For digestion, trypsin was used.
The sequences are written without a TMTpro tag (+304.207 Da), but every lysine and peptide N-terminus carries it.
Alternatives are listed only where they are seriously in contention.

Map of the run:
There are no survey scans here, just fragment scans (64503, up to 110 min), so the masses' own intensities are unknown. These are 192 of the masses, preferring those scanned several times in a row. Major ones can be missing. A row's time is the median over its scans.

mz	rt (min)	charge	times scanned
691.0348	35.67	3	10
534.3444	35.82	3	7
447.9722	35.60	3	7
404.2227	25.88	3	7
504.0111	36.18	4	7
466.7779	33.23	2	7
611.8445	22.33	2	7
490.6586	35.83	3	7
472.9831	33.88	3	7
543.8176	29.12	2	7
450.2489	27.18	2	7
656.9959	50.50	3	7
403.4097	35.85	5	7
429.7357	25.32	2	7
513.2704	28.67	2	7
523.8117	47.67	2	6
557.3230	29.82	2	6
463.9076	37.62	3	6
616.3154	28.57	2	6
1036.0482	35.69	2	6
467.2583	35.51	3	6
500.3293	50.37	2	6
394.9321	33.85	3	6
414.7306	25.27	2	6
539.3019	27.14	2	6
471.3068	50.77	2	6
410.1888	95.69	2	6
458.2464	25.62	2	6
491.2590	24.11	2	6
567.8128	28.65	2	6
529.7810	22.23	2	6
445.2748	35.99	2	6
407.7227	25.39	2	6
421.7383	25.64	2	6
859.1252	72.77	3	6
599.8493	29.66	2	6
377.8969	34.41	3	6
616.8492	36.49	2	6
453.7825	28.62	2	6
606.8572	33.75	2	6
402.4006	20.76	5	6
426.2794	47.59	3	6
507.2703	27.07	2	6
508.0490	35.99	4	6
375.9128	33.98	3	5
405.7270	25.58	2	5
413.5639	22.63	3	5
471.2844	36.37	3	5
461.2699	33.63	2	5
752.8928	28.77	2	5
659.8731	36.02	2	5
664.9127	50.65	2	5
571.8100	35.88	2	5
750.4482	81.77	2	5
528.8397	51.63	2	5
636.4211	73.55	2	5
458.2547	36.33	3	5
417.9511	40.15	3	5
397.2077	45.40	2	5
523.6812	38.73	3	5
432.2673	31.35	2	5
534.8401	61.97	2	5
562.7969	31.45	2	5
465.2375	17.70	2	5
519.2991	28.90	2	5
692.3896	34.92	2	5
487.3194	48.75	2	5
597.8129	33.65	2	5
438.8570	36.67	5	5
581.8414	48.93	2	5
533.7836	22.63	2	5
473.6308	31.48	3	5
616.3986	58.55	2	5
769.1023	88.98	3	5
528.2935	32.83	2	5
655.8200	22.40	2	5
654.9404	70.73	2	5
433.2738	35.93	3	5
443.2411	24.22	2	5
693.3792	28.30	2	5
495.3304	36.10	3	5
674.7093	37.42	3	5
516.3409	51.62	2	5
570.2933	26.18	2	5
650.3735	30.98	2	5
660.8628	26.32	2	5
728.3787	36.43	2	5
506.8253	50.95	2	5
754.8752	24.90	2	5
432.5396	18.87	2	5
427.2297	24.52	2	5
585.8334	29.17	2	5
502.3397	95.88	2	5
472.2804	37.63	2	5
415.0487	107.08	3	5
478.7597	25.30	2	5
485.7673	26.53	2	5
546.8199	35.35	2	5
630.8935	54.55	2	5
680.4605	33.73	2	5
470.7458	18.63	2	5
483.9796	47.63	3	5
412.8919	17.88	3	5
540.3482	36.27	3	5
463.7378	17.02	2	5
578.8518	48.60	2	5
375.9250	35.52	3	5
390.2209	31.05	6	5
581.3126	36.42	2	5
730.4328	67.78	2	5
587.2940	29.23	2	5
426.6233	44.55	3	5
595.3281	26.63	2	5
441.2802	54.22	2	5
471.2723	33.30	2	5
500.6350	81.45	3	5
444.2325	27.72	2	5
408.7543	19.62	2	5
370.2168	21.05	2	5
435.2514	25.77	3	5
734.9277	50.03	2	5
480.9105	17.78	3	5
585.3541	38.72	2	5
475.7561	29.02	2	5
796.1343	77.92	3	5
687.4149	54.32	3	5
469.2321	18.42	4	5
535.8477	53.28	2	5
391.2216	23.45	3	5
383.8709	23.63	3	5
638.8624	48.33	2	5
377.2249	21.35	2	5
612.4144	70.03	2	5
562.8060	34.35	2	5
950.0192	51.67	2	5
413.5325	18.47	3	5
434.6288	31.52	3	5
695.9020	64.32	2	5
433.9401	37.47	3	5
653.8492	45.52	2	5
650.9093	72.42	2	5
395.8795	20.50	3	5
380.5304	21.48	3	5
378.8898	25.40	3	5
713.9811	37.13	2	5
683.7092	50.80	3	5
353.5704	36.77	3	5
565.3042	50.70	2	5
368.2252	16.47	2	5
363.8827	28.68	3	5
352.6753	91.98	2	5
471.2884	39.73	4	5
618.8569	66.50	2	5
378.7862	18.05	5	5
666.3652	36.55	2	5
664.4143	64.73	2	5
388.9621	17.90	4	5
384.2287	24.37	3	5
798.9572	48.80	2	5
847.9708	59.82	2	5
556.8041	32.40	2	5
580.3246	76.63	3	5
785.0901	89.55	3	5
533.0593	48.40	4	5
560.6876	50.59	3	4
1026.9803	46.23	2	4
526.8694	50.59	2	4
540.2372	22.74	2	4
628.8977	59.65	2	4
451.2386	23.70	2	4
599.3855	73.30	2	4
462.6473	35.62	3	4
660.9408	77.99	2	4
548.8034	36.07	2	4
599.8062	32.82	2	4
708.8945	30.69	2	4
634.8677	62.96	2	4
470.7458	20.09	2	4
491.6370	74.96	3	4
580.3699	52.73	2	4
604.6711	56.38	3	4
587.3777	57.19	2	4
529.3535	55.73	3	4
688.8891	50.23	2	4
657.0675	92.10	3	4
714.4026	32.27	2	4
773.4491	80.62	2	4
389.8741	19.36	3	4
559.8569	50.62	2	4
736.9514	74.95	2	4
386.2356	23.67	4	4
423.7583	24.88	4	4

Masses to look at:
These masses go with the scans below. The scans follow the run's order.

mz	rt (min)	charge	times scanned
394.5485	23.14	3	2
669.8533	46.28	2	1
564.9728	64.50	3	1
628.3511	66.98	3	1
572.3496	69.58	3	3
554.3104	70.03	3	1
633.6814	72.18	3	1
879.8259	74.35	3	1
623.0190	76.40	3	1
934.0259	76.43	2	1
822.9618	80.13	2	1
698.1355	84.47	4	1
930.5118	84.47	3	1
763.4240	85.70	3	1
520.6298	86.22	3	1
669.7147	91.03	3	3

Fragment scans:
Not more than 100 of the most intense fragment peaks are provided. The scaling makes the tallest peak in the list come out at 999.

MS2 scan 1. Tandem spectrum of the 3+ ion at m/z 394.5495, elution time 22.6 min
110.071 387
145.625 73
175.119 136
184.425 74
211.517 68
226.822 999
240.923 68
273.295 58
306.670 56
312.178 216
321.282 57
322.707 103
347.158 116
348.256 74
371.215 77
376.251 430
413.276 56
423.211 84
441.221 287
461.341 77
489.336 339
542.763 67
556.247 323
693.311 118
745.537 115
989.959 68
Fragment matches:
175.119	y1 +R
312.178	y2 +H
441.221	y3 +E
556.247	y4 +N[+0.9840]
693.311	y5 +H
347.158	y5^2+
376.251	b1 +A
489.336	b2 +L
371.215	b4^2+ +HN[+0.9840]
423.211	y3-H2O
348.256	a1
461.341	a2
110.071	imm(H)
Sequence: ALHN[+0.9840]EHR [secure]

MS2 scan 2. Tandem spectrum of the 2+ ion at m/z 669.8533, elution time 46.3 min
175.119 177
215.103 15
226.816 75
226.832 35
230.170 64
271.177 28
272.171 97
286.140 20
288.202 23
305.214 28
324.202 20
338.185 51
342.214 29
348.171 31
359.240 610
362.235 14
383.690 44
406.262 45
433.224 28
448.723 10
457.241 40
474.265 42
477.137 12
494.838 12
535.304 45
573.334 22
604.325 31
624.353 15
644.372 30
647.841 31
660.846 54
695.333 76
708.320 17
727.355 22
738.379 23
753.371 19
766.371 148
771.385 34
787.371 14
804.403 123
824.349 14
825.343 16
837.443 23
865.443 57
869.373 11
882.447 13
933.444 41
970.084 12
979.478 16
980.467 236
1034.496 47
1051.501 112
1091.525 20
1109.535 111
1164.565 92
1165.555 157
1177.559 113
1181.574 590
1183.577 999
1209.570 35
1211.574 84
Fragment matches:
175.119	y1 +R
288.202	y2 +L
573.334	y5 +N[+0.9840]GL
933.444	y8 +MDN
406.262	b1 +T
766.371	b4 +MDN
1051.501	b7 +N[+0.9840]GL
271.177	y2-NH3
738.379	a4
660.846	precursor-H2O^2+
305.214	tag ion
Sequence: TMDNN[+0.9840]GLLR [uncertain]

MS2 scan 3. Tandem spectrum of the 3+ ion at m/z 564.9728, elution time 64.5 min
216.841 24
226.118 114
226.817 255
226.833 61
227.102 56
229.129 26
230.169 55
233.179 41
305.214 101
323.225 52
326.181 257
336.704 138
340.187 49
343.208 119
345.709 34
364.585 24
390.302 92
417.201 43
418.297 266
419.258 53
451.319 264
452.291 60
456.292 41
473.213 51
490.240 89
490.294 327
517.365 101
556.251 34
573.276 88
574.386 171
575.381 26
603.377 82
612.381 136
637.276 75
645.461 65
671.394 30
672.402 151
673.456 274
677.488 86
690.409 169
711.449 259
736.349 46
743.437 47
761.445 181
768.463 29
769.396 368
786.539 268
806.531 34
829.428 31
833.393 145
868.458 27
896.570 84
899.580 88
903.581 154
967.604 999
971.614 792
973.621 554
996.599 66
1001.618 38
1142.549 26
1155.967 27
Fragment matches:
490.240	y3 +PW[+31.9898]R
637.276	y4 +M[+15.9949]
736.349	y5 +V
833.393	y6 +P
417.201	y6^2+
419.258	b1 +N
490.294	b2 +A
603.377	b3 +I
690.409	b4 +S
761.445	b5 +A
473.213	y3-NH3
573.276	y4-CH4SO
769.396	y6-CH4SO
672.402	b4-H2O
743.437	b5-H2O
575.381	a3
305.214	tag ion
Sequence: NAISAVPVM[+15.9949]PW[+31.9898]R [probable]

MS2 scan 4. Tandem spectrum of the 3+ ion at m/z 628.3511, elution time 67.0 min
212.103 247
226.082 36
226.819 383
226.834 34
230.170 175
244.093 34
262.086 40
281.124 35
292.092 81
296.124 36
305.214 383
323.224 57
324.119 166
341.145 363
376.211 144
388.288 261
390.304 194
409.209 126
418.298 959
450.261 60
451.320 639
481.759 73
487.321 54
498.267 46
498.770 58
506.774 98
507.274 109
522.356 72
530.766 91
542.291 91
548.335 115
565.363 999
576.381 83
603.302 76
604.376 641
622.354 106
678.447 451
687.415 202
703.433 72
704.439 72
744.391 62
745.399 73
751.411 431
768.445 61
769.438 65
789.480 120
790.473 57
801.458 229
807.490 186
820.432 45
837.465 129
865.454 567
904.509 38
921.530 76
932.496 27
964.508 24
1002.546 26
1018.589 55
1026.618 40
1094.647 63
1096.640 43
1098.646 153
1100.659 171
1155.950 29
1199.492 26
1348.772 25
Fragment matches:
451.320	y1 +K
565.363	y2 +N
678.447	y3 +L
807.490	y4 +E
921.530	y5 +N
1018.589	y6 +P
418.298	b1 +I
604.376	b2 +W
751.411	b3 +M[+15.9949]
865.454	b4 +N
548.335	y2-NH3
789.480	y4-H2O
904.509	y5-NH3
687.415	b3-CH4SO
801.458	b4-CH4SO
390.304	a1
576.381	a2
837.465	a4
212.103	internal NP
226.082	internal NE-H2O
244.093	internal NE
262.086	internal M[+15.9949]N
341.145	internal PNE
305.214	tag ion
Sequence: IWM[+15.9949]NPNELNK [secure]

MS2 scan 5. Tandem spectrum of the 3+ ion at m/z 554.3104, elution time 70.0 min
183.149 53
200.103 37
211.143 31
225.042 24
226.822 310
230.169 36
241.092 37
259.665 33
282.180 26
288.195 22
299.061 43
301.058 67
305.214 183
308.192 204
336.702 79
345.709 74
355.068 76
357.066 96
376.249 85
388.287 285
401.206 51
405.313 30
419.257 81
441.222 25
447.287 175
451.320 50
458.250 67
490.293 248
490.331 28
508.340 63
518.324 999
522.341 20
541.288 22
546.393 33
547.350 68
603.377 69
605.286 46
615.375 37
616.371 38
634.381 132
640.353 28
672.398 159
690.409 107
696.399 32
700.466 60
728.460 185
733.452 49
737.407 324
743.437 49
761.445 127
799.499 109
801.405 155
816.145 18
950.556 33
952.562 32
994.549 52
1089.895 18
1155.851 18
Compared with scan 3, this peptide measures about 31.99 Da lighter. The peaks in common include scan 3's b1, b2, b3, b4 and b5. Moved by the same mass, divided by the ion's charge: that scan's y3 to 458.250, y4 to 605.286, y6 to 801.405, y6^2+ to 401.206.
Fragment matches:
458.250	y3 +PWR
605.286	y4 +M[+15.9949]
801.405	y6 +PV
401.206	y6^2+
419.257	b1 +N
490.293	b2 +A
603.377	b3 +I
690.409	b4 +S
761.445	b5 +A
441.222	y3-NH3
541.288	y4-CH4SO
640.353	y5-CH4SO
737.407	y6-CH4SO
994.549	y9-CH4SO
672.398	b4-H2O
743.437	b5-H2O
733.452	a5
305.214	tag ion
Sequence: NAISAVPVM[+15.9949]PWR [secure]

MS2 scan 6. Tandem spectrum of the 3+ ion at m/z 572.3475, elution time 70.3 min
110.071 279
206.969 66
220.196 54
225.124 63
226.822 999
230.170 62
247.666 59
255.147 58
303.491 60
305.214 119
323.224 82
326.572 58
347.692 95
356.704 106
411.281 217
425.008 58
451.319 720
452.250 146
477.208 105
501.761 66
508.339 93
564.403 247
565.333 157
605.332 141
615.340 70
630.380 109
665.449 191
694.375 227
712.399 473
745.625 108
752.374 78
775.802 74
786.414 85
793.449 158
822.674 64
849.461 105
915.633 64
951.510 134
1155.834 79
Fragment matches:
451.319	y1 +K
564.403	y2 +L
665.449	y3 +T
452.250	b1 +M[+15.9949]
565.333	b2 +I
694.375	b3 +E
793.449	b4 +V
951.510	b6 +TG
630.380	b3-CH4SO
305.214	tag ion
Sequence: M[+15.9949]IEVTGVTLK [secure]

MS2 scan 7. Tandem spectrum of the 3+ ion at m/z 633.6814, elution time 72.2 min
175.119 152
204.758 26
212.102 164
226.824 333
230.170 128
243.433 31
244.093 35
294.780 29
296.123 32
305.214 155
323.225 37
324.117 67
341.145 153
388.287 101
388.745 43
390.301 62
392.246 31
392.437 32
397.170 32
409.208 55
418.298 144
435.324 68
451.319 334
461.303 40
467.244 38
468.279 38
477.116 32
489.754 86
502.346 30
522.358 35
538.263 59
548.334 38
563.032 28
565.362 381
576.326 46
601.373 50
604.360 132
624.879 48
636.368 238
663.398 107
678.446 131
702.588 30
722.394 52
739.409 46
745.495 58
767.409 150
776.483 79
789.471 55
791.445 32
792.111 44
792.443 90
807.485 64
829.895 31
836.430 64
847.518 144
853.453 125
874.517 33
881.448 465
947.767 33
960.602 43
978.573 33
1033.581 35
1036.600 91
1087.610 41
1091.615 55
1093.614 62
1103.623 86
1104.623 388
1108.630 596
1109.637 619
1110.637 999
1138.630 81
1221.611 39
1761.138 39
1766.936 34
Compared with scan 4, this peptide measures about 15.99 Da heavier. Recurring here: scan 4's b1, y1, y2, y3 and y4. Shifted by that mass: that scan's b3 to 767.409, b4 to 881.448.
Fragment matches:
451.319	y1 +K
565.362	y2 +N
678.446	y3 +L
807.485	y4 +E
418.298	b1 +I
636.368	b2 +W[+31.9898]
767.409	b3 +M
881.448	b4 +N
548.334	y2-NH3
789.471	y4-H2O
390.301	a1
739.409	a3
853.453	a4
341.145	internal PNE
305.214	tag ion
Sequence: IW[+31.9898]MNPNELNK [probable]

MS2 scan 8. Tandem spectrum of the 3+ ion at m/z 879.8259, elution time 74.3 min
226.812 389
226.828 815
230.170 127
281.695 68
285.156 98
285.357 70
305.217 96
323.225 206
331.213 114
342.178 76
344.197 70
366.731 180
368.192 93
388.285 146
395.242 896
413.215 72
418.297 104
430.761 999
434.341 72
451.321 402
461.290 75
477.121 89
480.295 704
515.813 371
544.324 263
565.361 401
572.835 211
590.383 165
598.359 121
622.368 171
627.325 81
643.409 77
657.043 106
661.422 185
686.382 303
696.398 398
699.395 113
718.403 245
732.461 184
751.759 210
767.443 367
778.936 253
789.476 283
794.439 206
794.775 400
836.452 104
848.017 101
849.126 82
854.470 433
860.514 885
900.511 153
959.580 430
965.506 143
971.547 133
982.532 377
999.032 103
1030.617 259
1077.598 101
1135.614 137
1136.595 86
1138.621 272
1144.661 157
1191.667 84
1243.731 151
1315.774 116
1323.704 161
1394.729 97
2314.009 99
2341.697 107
Fragment matches:
451.321	y1 +K
565.361	y2 +N
696.398	y3 +M
767.443	y4 +A
854.470	y5 +S
982.532	y6 +Q
1138.621	y8 +GV
1323.704	y10 +GQ
1394.729	y11 +A
418.297	b1 +L
590.383	b3 +AT
661.422	b4 +A
732.461	b5 +A
789.476	b6 +G
860.514	b7 +A
959.580	b8 +V
1030.617	b9 +A
1144.661	b11 +GG
1243.731	b12 +V
836.452	y5-H2O
965.506	y6-NH3
643.409	b4-H2O
285.156	internal QGV
342.178	internal GQGV
413.215	internal QGVQ
Sequence: LATAAGAVAGGVAGQGVQSAMNK [secure]

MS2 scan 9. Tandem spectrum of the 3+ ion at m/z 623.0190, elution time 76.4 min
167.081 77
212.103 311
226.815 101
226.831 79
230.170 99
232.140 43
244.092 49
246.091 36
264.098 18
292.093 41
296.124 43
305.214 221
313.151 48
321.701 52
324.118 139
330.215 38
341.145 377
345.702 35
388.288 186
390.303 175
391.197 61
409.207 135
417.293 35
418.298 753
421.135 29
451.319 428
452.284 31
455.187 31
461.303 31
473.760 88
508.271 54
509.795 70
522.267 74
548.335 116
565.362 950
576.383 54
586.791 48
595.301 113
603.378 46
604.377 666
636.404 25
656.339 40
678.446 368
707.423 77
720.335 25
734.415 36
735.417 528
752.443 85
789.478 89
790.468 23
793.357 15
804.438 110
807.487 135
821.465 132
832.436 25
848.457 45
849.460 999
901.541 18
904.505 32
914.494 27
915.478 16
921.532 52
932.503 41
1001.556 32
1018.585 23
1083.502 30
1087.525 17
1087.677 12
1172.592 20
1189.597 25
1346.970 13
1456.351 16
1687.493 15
Relative to scan 4, this peptide measures about 16.00 Da lighter. Recurring here: that scan's b1, b2, y1, y2, y3, y4, y5 and y6. Moved by the same mass: scan 4's b3 to 735.417, b4 to 849.460.
Fragment matches:
451.319	y1 +K
565.362	y2 +N
678.446	y3 +L
807.487	y4 +E
921.532	y5 +N
1018.585	y6 +P
509.795	y6^2+
418.298	b1 +I
604.377	b2 +W
735.417	b3 +M
849.460	b4 +N
1189.597	b7 +PNE
548.335	y2-NH3
789.478	y4-H2O
790.468	y4-NH3
904.505	y5-NH3
1001.556	y6-NH3
832.436	b4-NH3
390.303	a1
576.383	a2
707.423	a3
821.465	a4
212.103	internal NP
244.092	internal NE
246.091	internal MN
341.145	internal PNE
455.187	internal NPNE
305.214	tag ion
Sequence: IWMNPNELNK [secure]

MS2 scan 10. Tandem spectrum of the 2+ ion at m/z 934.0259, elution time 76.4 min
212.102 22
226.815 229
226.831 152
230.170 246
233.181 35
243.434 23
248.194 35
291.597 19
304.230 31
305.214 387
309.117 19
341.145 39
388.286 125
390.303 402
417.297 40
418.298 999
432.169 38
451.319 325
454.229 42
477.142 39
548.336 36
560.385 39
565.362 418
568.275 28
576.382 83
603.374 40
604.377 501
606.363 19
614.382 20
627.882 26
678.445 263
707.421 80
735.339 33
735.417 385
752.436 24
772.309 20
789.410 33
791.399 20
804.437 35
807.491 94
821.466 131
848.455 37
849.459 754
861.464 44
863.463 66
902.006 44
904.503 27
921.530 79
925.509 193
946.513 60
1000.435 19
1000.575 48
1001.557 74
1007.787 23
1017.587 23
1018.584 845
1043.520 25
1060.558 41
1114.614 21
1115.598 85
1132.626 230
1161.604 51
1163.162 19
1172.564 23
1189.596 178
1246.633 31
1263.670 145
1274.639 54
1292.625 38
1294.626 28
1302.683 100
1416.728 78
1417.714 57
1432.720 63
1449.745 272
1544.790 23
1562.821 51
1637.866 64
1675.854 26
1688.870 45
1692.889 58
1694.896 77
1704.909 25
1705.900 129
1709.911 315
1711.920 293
Same neutral mass as scan 9, at another charge and at about the same time. The peaks in common include scan 9's b4, b7, y1, y2, y3, y4, y5 and y6.
Fragment matches:
451.319	y1 +K
565.362	y2 +N
678.445	y3 +L
807.491	y4 +E
921.530	y5 +N
1018.584	y6 +P
1132.626	y7 +N
1263.670	y8 +M
1449.745	y9 +W
418.298	b1 +I
604.377	b2 +W
735.417	b3 +M
849.459	b4 +N
946.513	b5 +P
1060.558	b6 +N
1189.596	b7 +E
1302.683	b8 +L
1416.728	b9 +N
548.336	y2-NH3
904.503	y5-NH3
1000.575	y6-H2O
1001.557	y6-NH3
1114.614	y7-H2O
1115.598	y7-NH3
1246.633	y8-NH3
1432.720	y9-NH3
1043.520	b6-NH3
1172.564	b7-NH3
390.303	a1
576.382	a2
707.421	a3
821.466	a4
1161.604	a7
925.509	precursor-NH3^2+
212.102	internal NP
341.145	internal PNE
432.169	internal WMN
454.229	internal PNEL
568.275	internal PNELN
305.214	tag ion
Sequence: IWMNPNELNK [secure]

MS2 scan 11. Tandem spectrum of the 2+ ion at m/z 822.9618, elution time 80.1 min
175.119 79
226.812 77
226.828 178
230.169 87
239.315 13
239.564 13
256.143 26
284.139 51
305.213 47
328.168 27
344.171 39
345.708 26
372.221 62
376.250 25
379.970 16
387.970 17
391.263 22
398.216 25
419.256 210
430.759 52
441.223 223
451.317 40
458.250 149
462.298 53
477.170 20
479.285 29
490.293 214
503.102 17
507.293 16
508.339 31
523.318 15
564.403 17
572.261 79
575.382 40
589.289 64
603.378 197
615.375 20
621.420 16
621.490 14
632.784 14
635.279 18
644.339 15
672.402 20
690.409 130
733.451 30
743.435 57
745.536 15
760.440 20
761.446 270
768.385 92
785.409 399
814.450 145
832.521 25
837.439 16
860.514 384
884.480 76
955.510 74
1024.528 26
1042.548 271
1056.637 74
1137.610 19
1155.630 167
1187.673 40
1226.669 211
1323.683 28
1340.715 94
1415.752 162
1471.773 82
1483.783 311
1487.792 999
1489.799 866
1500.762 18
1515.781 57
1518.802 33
Compared with scan 5, this peptide measures about 16.00 Da lighter. The peaks in common include that scan's b1, b2, b3, b4, b5 and y3. Shifted by that mass: that scan's y4 to 589.289, y6 to 785.409.
Fragment matches:
175.119	y1 +R
458.250	y3 +PW
589.289	y4 +M
785.409	y6 +PV
884.480	y7 +V
955.510	y8 +A
1042.548	y9 +S
1155.630	y10 +I
1226.669	y11 +A
419.256	b1 +N
490.293	b2 +A
603.378	b3 +I
690.409	b4 +S
761.446	b5 +A
860.514	b6 +V
1056.637	b8 +PV
1187.673	b9 +M
344.171	y2-NH3
441.223	y3-NH3
572.261	y4-NH3
768.385	y6-NH3
1024.528	y9-H2O
672.402	b4-H2O
743.435	b5-H2O
391.263	a1
462.298	a2
575.382	a3
733.451	a5
832.521	a6
814.450	precursor-NH3^2+
256.143	internal PW-CO
284.139	internal PW
328.168	internal PVM
305.213	tag ion
Sequence: NAISAVPVMPWR [secure]

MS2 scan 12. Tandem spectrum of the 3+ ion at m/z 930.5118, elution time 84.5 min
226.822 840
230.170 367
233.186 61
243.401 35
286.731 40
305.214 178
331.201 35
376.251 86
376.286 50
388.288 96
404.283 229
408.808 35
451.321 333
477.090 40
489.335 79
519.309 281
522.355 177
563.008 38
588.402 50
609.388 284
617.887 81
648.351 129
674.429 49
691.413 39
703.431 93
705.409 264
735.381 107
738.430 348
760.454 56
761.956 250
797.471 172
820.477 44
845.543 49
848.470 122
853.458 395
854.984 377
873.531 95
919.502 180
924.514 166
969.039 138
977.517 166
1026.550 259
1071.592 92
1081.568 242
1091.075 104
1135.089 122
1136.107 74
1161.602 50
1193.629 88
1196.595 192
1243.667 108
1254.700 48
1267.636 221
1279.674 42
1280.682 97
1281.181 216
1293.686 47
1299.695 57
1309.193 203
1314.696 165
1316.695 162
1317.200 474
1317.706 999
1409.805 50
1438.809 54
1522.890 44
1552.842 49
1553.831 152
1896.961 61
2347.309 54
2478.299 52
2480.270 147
Fragment matches:
451.321	y1 +K
522.355	y2 +A
609.388	y3 +S
738.430	y4 +E
853.458	y5 +D
1081.568	y7 +EV
1196.595	y8 +D
1267.636	y9 +A
1071.592	y14^2+
1136.107	y15^2+ +E
1193.629	y16^2+ +D
404.283	b1 +V
519.309	b2 +D
648.351	b3 +E
735.381	b4 +S
848.470	b5 +L
977.517	b6 +E
1409.805	b7 +K
705.409	b7^2+
1522.890	b8 +L
761.956	b8^2+
797.471	b9^2+ +A
854.984	b10^2+ +D
919.502	b11^2+ +E
969.039	b12^2+ +V
1026.550	b13^2+ +D
1091.075	b14^2+ +E
1161.602	b16-NH3^2+
376.286	a1
820.477	a5
924.514	precursor-H2O^3+
305.214	tag ion
Sequence: VDESLEKLADEVDESAK [secure]

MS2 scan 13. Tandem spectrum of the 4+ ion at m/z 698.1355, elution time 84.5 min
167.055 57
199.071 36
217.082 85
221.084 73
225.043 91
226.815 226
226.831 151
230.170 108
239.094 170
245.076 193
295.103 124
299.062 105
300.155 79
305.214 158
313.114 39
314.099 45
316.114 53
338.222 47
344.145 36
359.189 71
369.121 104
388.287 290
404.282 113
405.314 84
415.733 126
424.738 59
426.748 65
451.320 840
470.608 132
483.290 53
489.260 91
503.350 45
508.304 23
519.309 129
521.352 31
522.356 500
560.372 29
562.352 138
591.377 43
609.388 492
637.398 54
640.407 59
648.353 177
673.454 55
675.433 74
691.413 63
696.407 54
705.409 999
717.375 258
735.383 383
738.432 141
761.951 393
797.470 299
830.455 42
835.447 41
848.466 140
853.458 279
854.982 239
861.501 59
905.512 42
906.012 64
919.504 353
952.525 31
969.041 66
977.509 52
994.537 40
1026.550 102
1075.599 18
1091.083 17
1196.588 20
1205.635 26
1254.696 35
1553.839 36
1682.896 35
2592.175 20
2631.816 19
The same neutral mass as scan 12, in a different charge state and at about the same time. Shared peaks include scan 12's b12^2+, b13^2+, y1, y2, y3, y4, y5 and y8.
Fragment matches:
451.320	y1 +K
522.356	y2 +A
609.388	y3 +S
738.432	y4 +E
853.458	y5 +D
952.525	y6 +V
1196.588	y8 +DE
404.282	b1 +V
519.309	b2 +D
648.353	b3 +E
735.383	b4 +S
848.466	b5 +L
977.509	b6 +E
705.409	b7^2+ +K
761.951	b8^2+ +L
797.470	b9^2+ +A
854.982	b10^2+ +D
919.504	b11^2+ +E
969.041	b12^2+ +V
1026.550	b13^2+ +D
591.377	y3-H2O
835.447	y5-H2O
717.375	b4-H2O
830.455	b5-H2O
696.407	b7-H2O^2+
199.071	internal ES-H2O
217.082	internal ES
245.076	internal DE
300.155	internal LAD
316.114	internal ADE
344.145	internal DEV
562.352	internal EK
675.433	internal LEK
305.214	tag ion
Sequence: VDESLEKLADEVDESAK [secure]

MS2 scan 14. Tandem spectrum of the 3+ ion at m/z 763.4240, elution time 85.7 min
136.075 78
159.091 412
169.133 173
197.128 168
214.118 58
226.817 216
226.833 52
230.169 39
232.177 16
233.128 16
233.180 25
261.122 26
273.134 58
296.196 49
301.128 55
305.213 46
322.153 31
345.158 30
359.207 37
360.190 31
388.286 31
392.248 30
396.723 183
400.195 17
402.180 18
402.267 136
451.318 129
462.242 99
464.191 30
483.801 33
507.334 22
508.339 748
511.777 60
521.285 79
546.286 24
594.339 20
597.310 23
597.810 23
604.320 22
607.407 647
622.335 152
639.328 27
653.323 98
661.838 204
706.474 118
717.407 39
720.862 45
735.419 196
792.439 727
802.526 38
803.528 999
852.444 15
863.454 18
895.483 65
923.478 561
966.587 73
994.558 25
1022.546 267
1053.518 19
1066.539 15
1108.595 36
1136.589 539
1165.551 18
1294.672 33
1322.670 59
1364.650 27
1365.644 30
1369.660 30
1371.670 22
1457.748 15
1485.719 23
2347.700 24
Fragment matches:
451.318	y1 +K
508.339	y2 +G
607.407	y3 +V
706.474	y4 +V
803.528	y5 +P
402.267	y5^2+
966.587	y6 +Y
483.801	y6^2+
392.248	b1 +S
521.285	b2 +E
622.335	b3 +T
735.419	b4 +L
792.439	b5 +G
923.478	b6 +M
1022.546	b7 +V
1136.589	b8 +N
1322.670	b9 +W
1485.719	b10 +Y
604.320	b3-H2O
717.407	b4-H2O
594.339	a3
895.483	a6
994.558	a7
1108.595	a8
1294.672	a9
169.133	internal PV-CO
197.128	internal PV
214.118	internal VN
233.128	internal YP-CO
261.122	internal YP
273.134	internal NW-CO
296.196	internal PVV
301.128	internal NW
345.158	internal MVN
360.190	internal YPV
400.195	internal VNW
402.180	internal GMVN
464.191	internal NWY
136.075	imm(Y)
159.091	imm(W)
305.213	tag ion
Sequence: SETLGMVNWYPVVGK [secure]

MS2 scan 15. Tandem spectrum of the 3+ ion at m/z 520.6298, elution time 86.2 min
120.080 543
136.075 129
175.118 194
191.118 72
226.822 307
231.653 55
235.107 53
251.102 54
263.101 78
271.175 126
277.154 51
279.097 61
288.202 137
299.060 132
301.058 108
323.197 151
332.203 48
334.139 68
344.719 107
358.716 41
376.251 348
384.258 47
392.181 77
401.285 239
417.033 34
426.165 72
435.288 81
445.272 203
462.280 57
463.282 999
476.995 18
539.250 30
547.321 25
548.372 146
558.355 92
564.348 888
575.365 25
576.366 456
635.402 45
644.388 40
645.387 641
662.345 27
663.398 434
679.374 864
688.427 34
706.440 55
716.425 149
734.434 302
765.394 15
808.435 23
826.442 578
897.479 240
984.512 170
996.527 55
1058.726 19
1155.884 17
Fragment matches:
175.118	y1 +R
288.202	y2 +I
401.285	y3 +L
564.348	y4 +Y
679.374	y5 +D
826.442	y6 +F
897.479	y7 +A
984.512	y8 +S
376.251	b1 +A
463.282	b2 +S
576.366	b3 +L
663.398	b4 +S
734.434	b5 +A
996.527	b7 +FD
271.175	y2-NH3
384.258	y3-NH3
547.321	y4-NH3
662.345	y5-NH3
808.435	y6-H2O
445.272	b2-H2O
558.355	b3-H2O
645.387	b4-H2O
716.425	b5-H2O
435.288	a2
548.372	a3
635.402	a4
706.440	a5
235.107	internal FD-CO
251.102	internal DY-CO
263.101	internal FD
277.154	internal YL
279.097	internal DY
334.139	internal AFD
392.181	internal DYL
426.165	internal FDY
539.250	internal FDYL
120.080	imm(F)
136.075	imm(Y)
Sequence: ASLSAFDYLIR [secure]

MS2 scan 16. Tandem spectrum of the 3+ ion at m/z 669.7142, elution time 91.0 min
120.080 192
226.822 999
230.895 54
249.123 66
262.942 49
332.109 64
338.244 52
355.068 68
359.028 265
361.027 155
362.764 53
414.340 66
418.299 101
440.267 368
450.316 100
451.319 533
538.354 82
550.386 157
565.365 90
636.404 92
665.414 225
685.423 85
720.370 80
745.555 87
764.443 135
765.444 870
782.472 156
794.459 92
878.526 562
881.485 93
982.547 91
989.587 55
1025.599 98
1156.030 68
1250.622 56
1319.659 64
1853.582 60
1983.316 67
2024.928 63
Fragment matches:
451.319	y1 +K
550.386	y2 +V
665.414	y3 +D
794.459	y4 +E
881.485	y5 +S
982.547	y6 +T
418.299	b1 +I
565.365	b2 +F
636.404	b3 +A
765.444	b4 +E
878.526	b5 +L
1025.599	b6 +F
249.123	internal FT
332.109	internal SED
120.080	imm(F)
Sequence: IFAELFTSEDVK [secure]

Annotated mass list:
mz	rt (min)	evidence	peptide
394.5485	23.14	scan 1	ALHN[+0.9840]EHR
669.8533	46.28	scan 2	TMDNN[+0.9840]GLLR (only a guess)
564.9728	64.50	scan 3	NAISAVPVM[+15.9949]PW[+31.9898]R
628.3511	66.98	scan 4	IWM[+15.9949]NPNELNK
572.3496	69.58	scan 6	M[+15.9949]IEVTGVTLK
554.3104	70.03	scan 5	NAISAVPVM[+15.9949]PWR
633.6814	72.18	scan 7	IW[+31.9898]MNPNELNK
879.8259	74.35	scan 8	LATAAGAVAGGVAGQGVQSAMNK
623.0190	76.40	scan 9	IWMNPNELNK
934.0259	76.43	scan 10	IWMNPNELNK
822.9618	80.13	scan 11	NAISAVPVMPWR
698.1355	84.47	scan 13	VDESLEKLADEVDESAK
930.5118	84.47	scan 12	VDESLEKLADEVDESAK
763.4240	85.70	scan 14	SETLGMVNWYPVVGK
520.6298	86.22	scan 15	ASLSAFDYLIR
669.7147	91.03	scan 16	IFAELFTSEDVK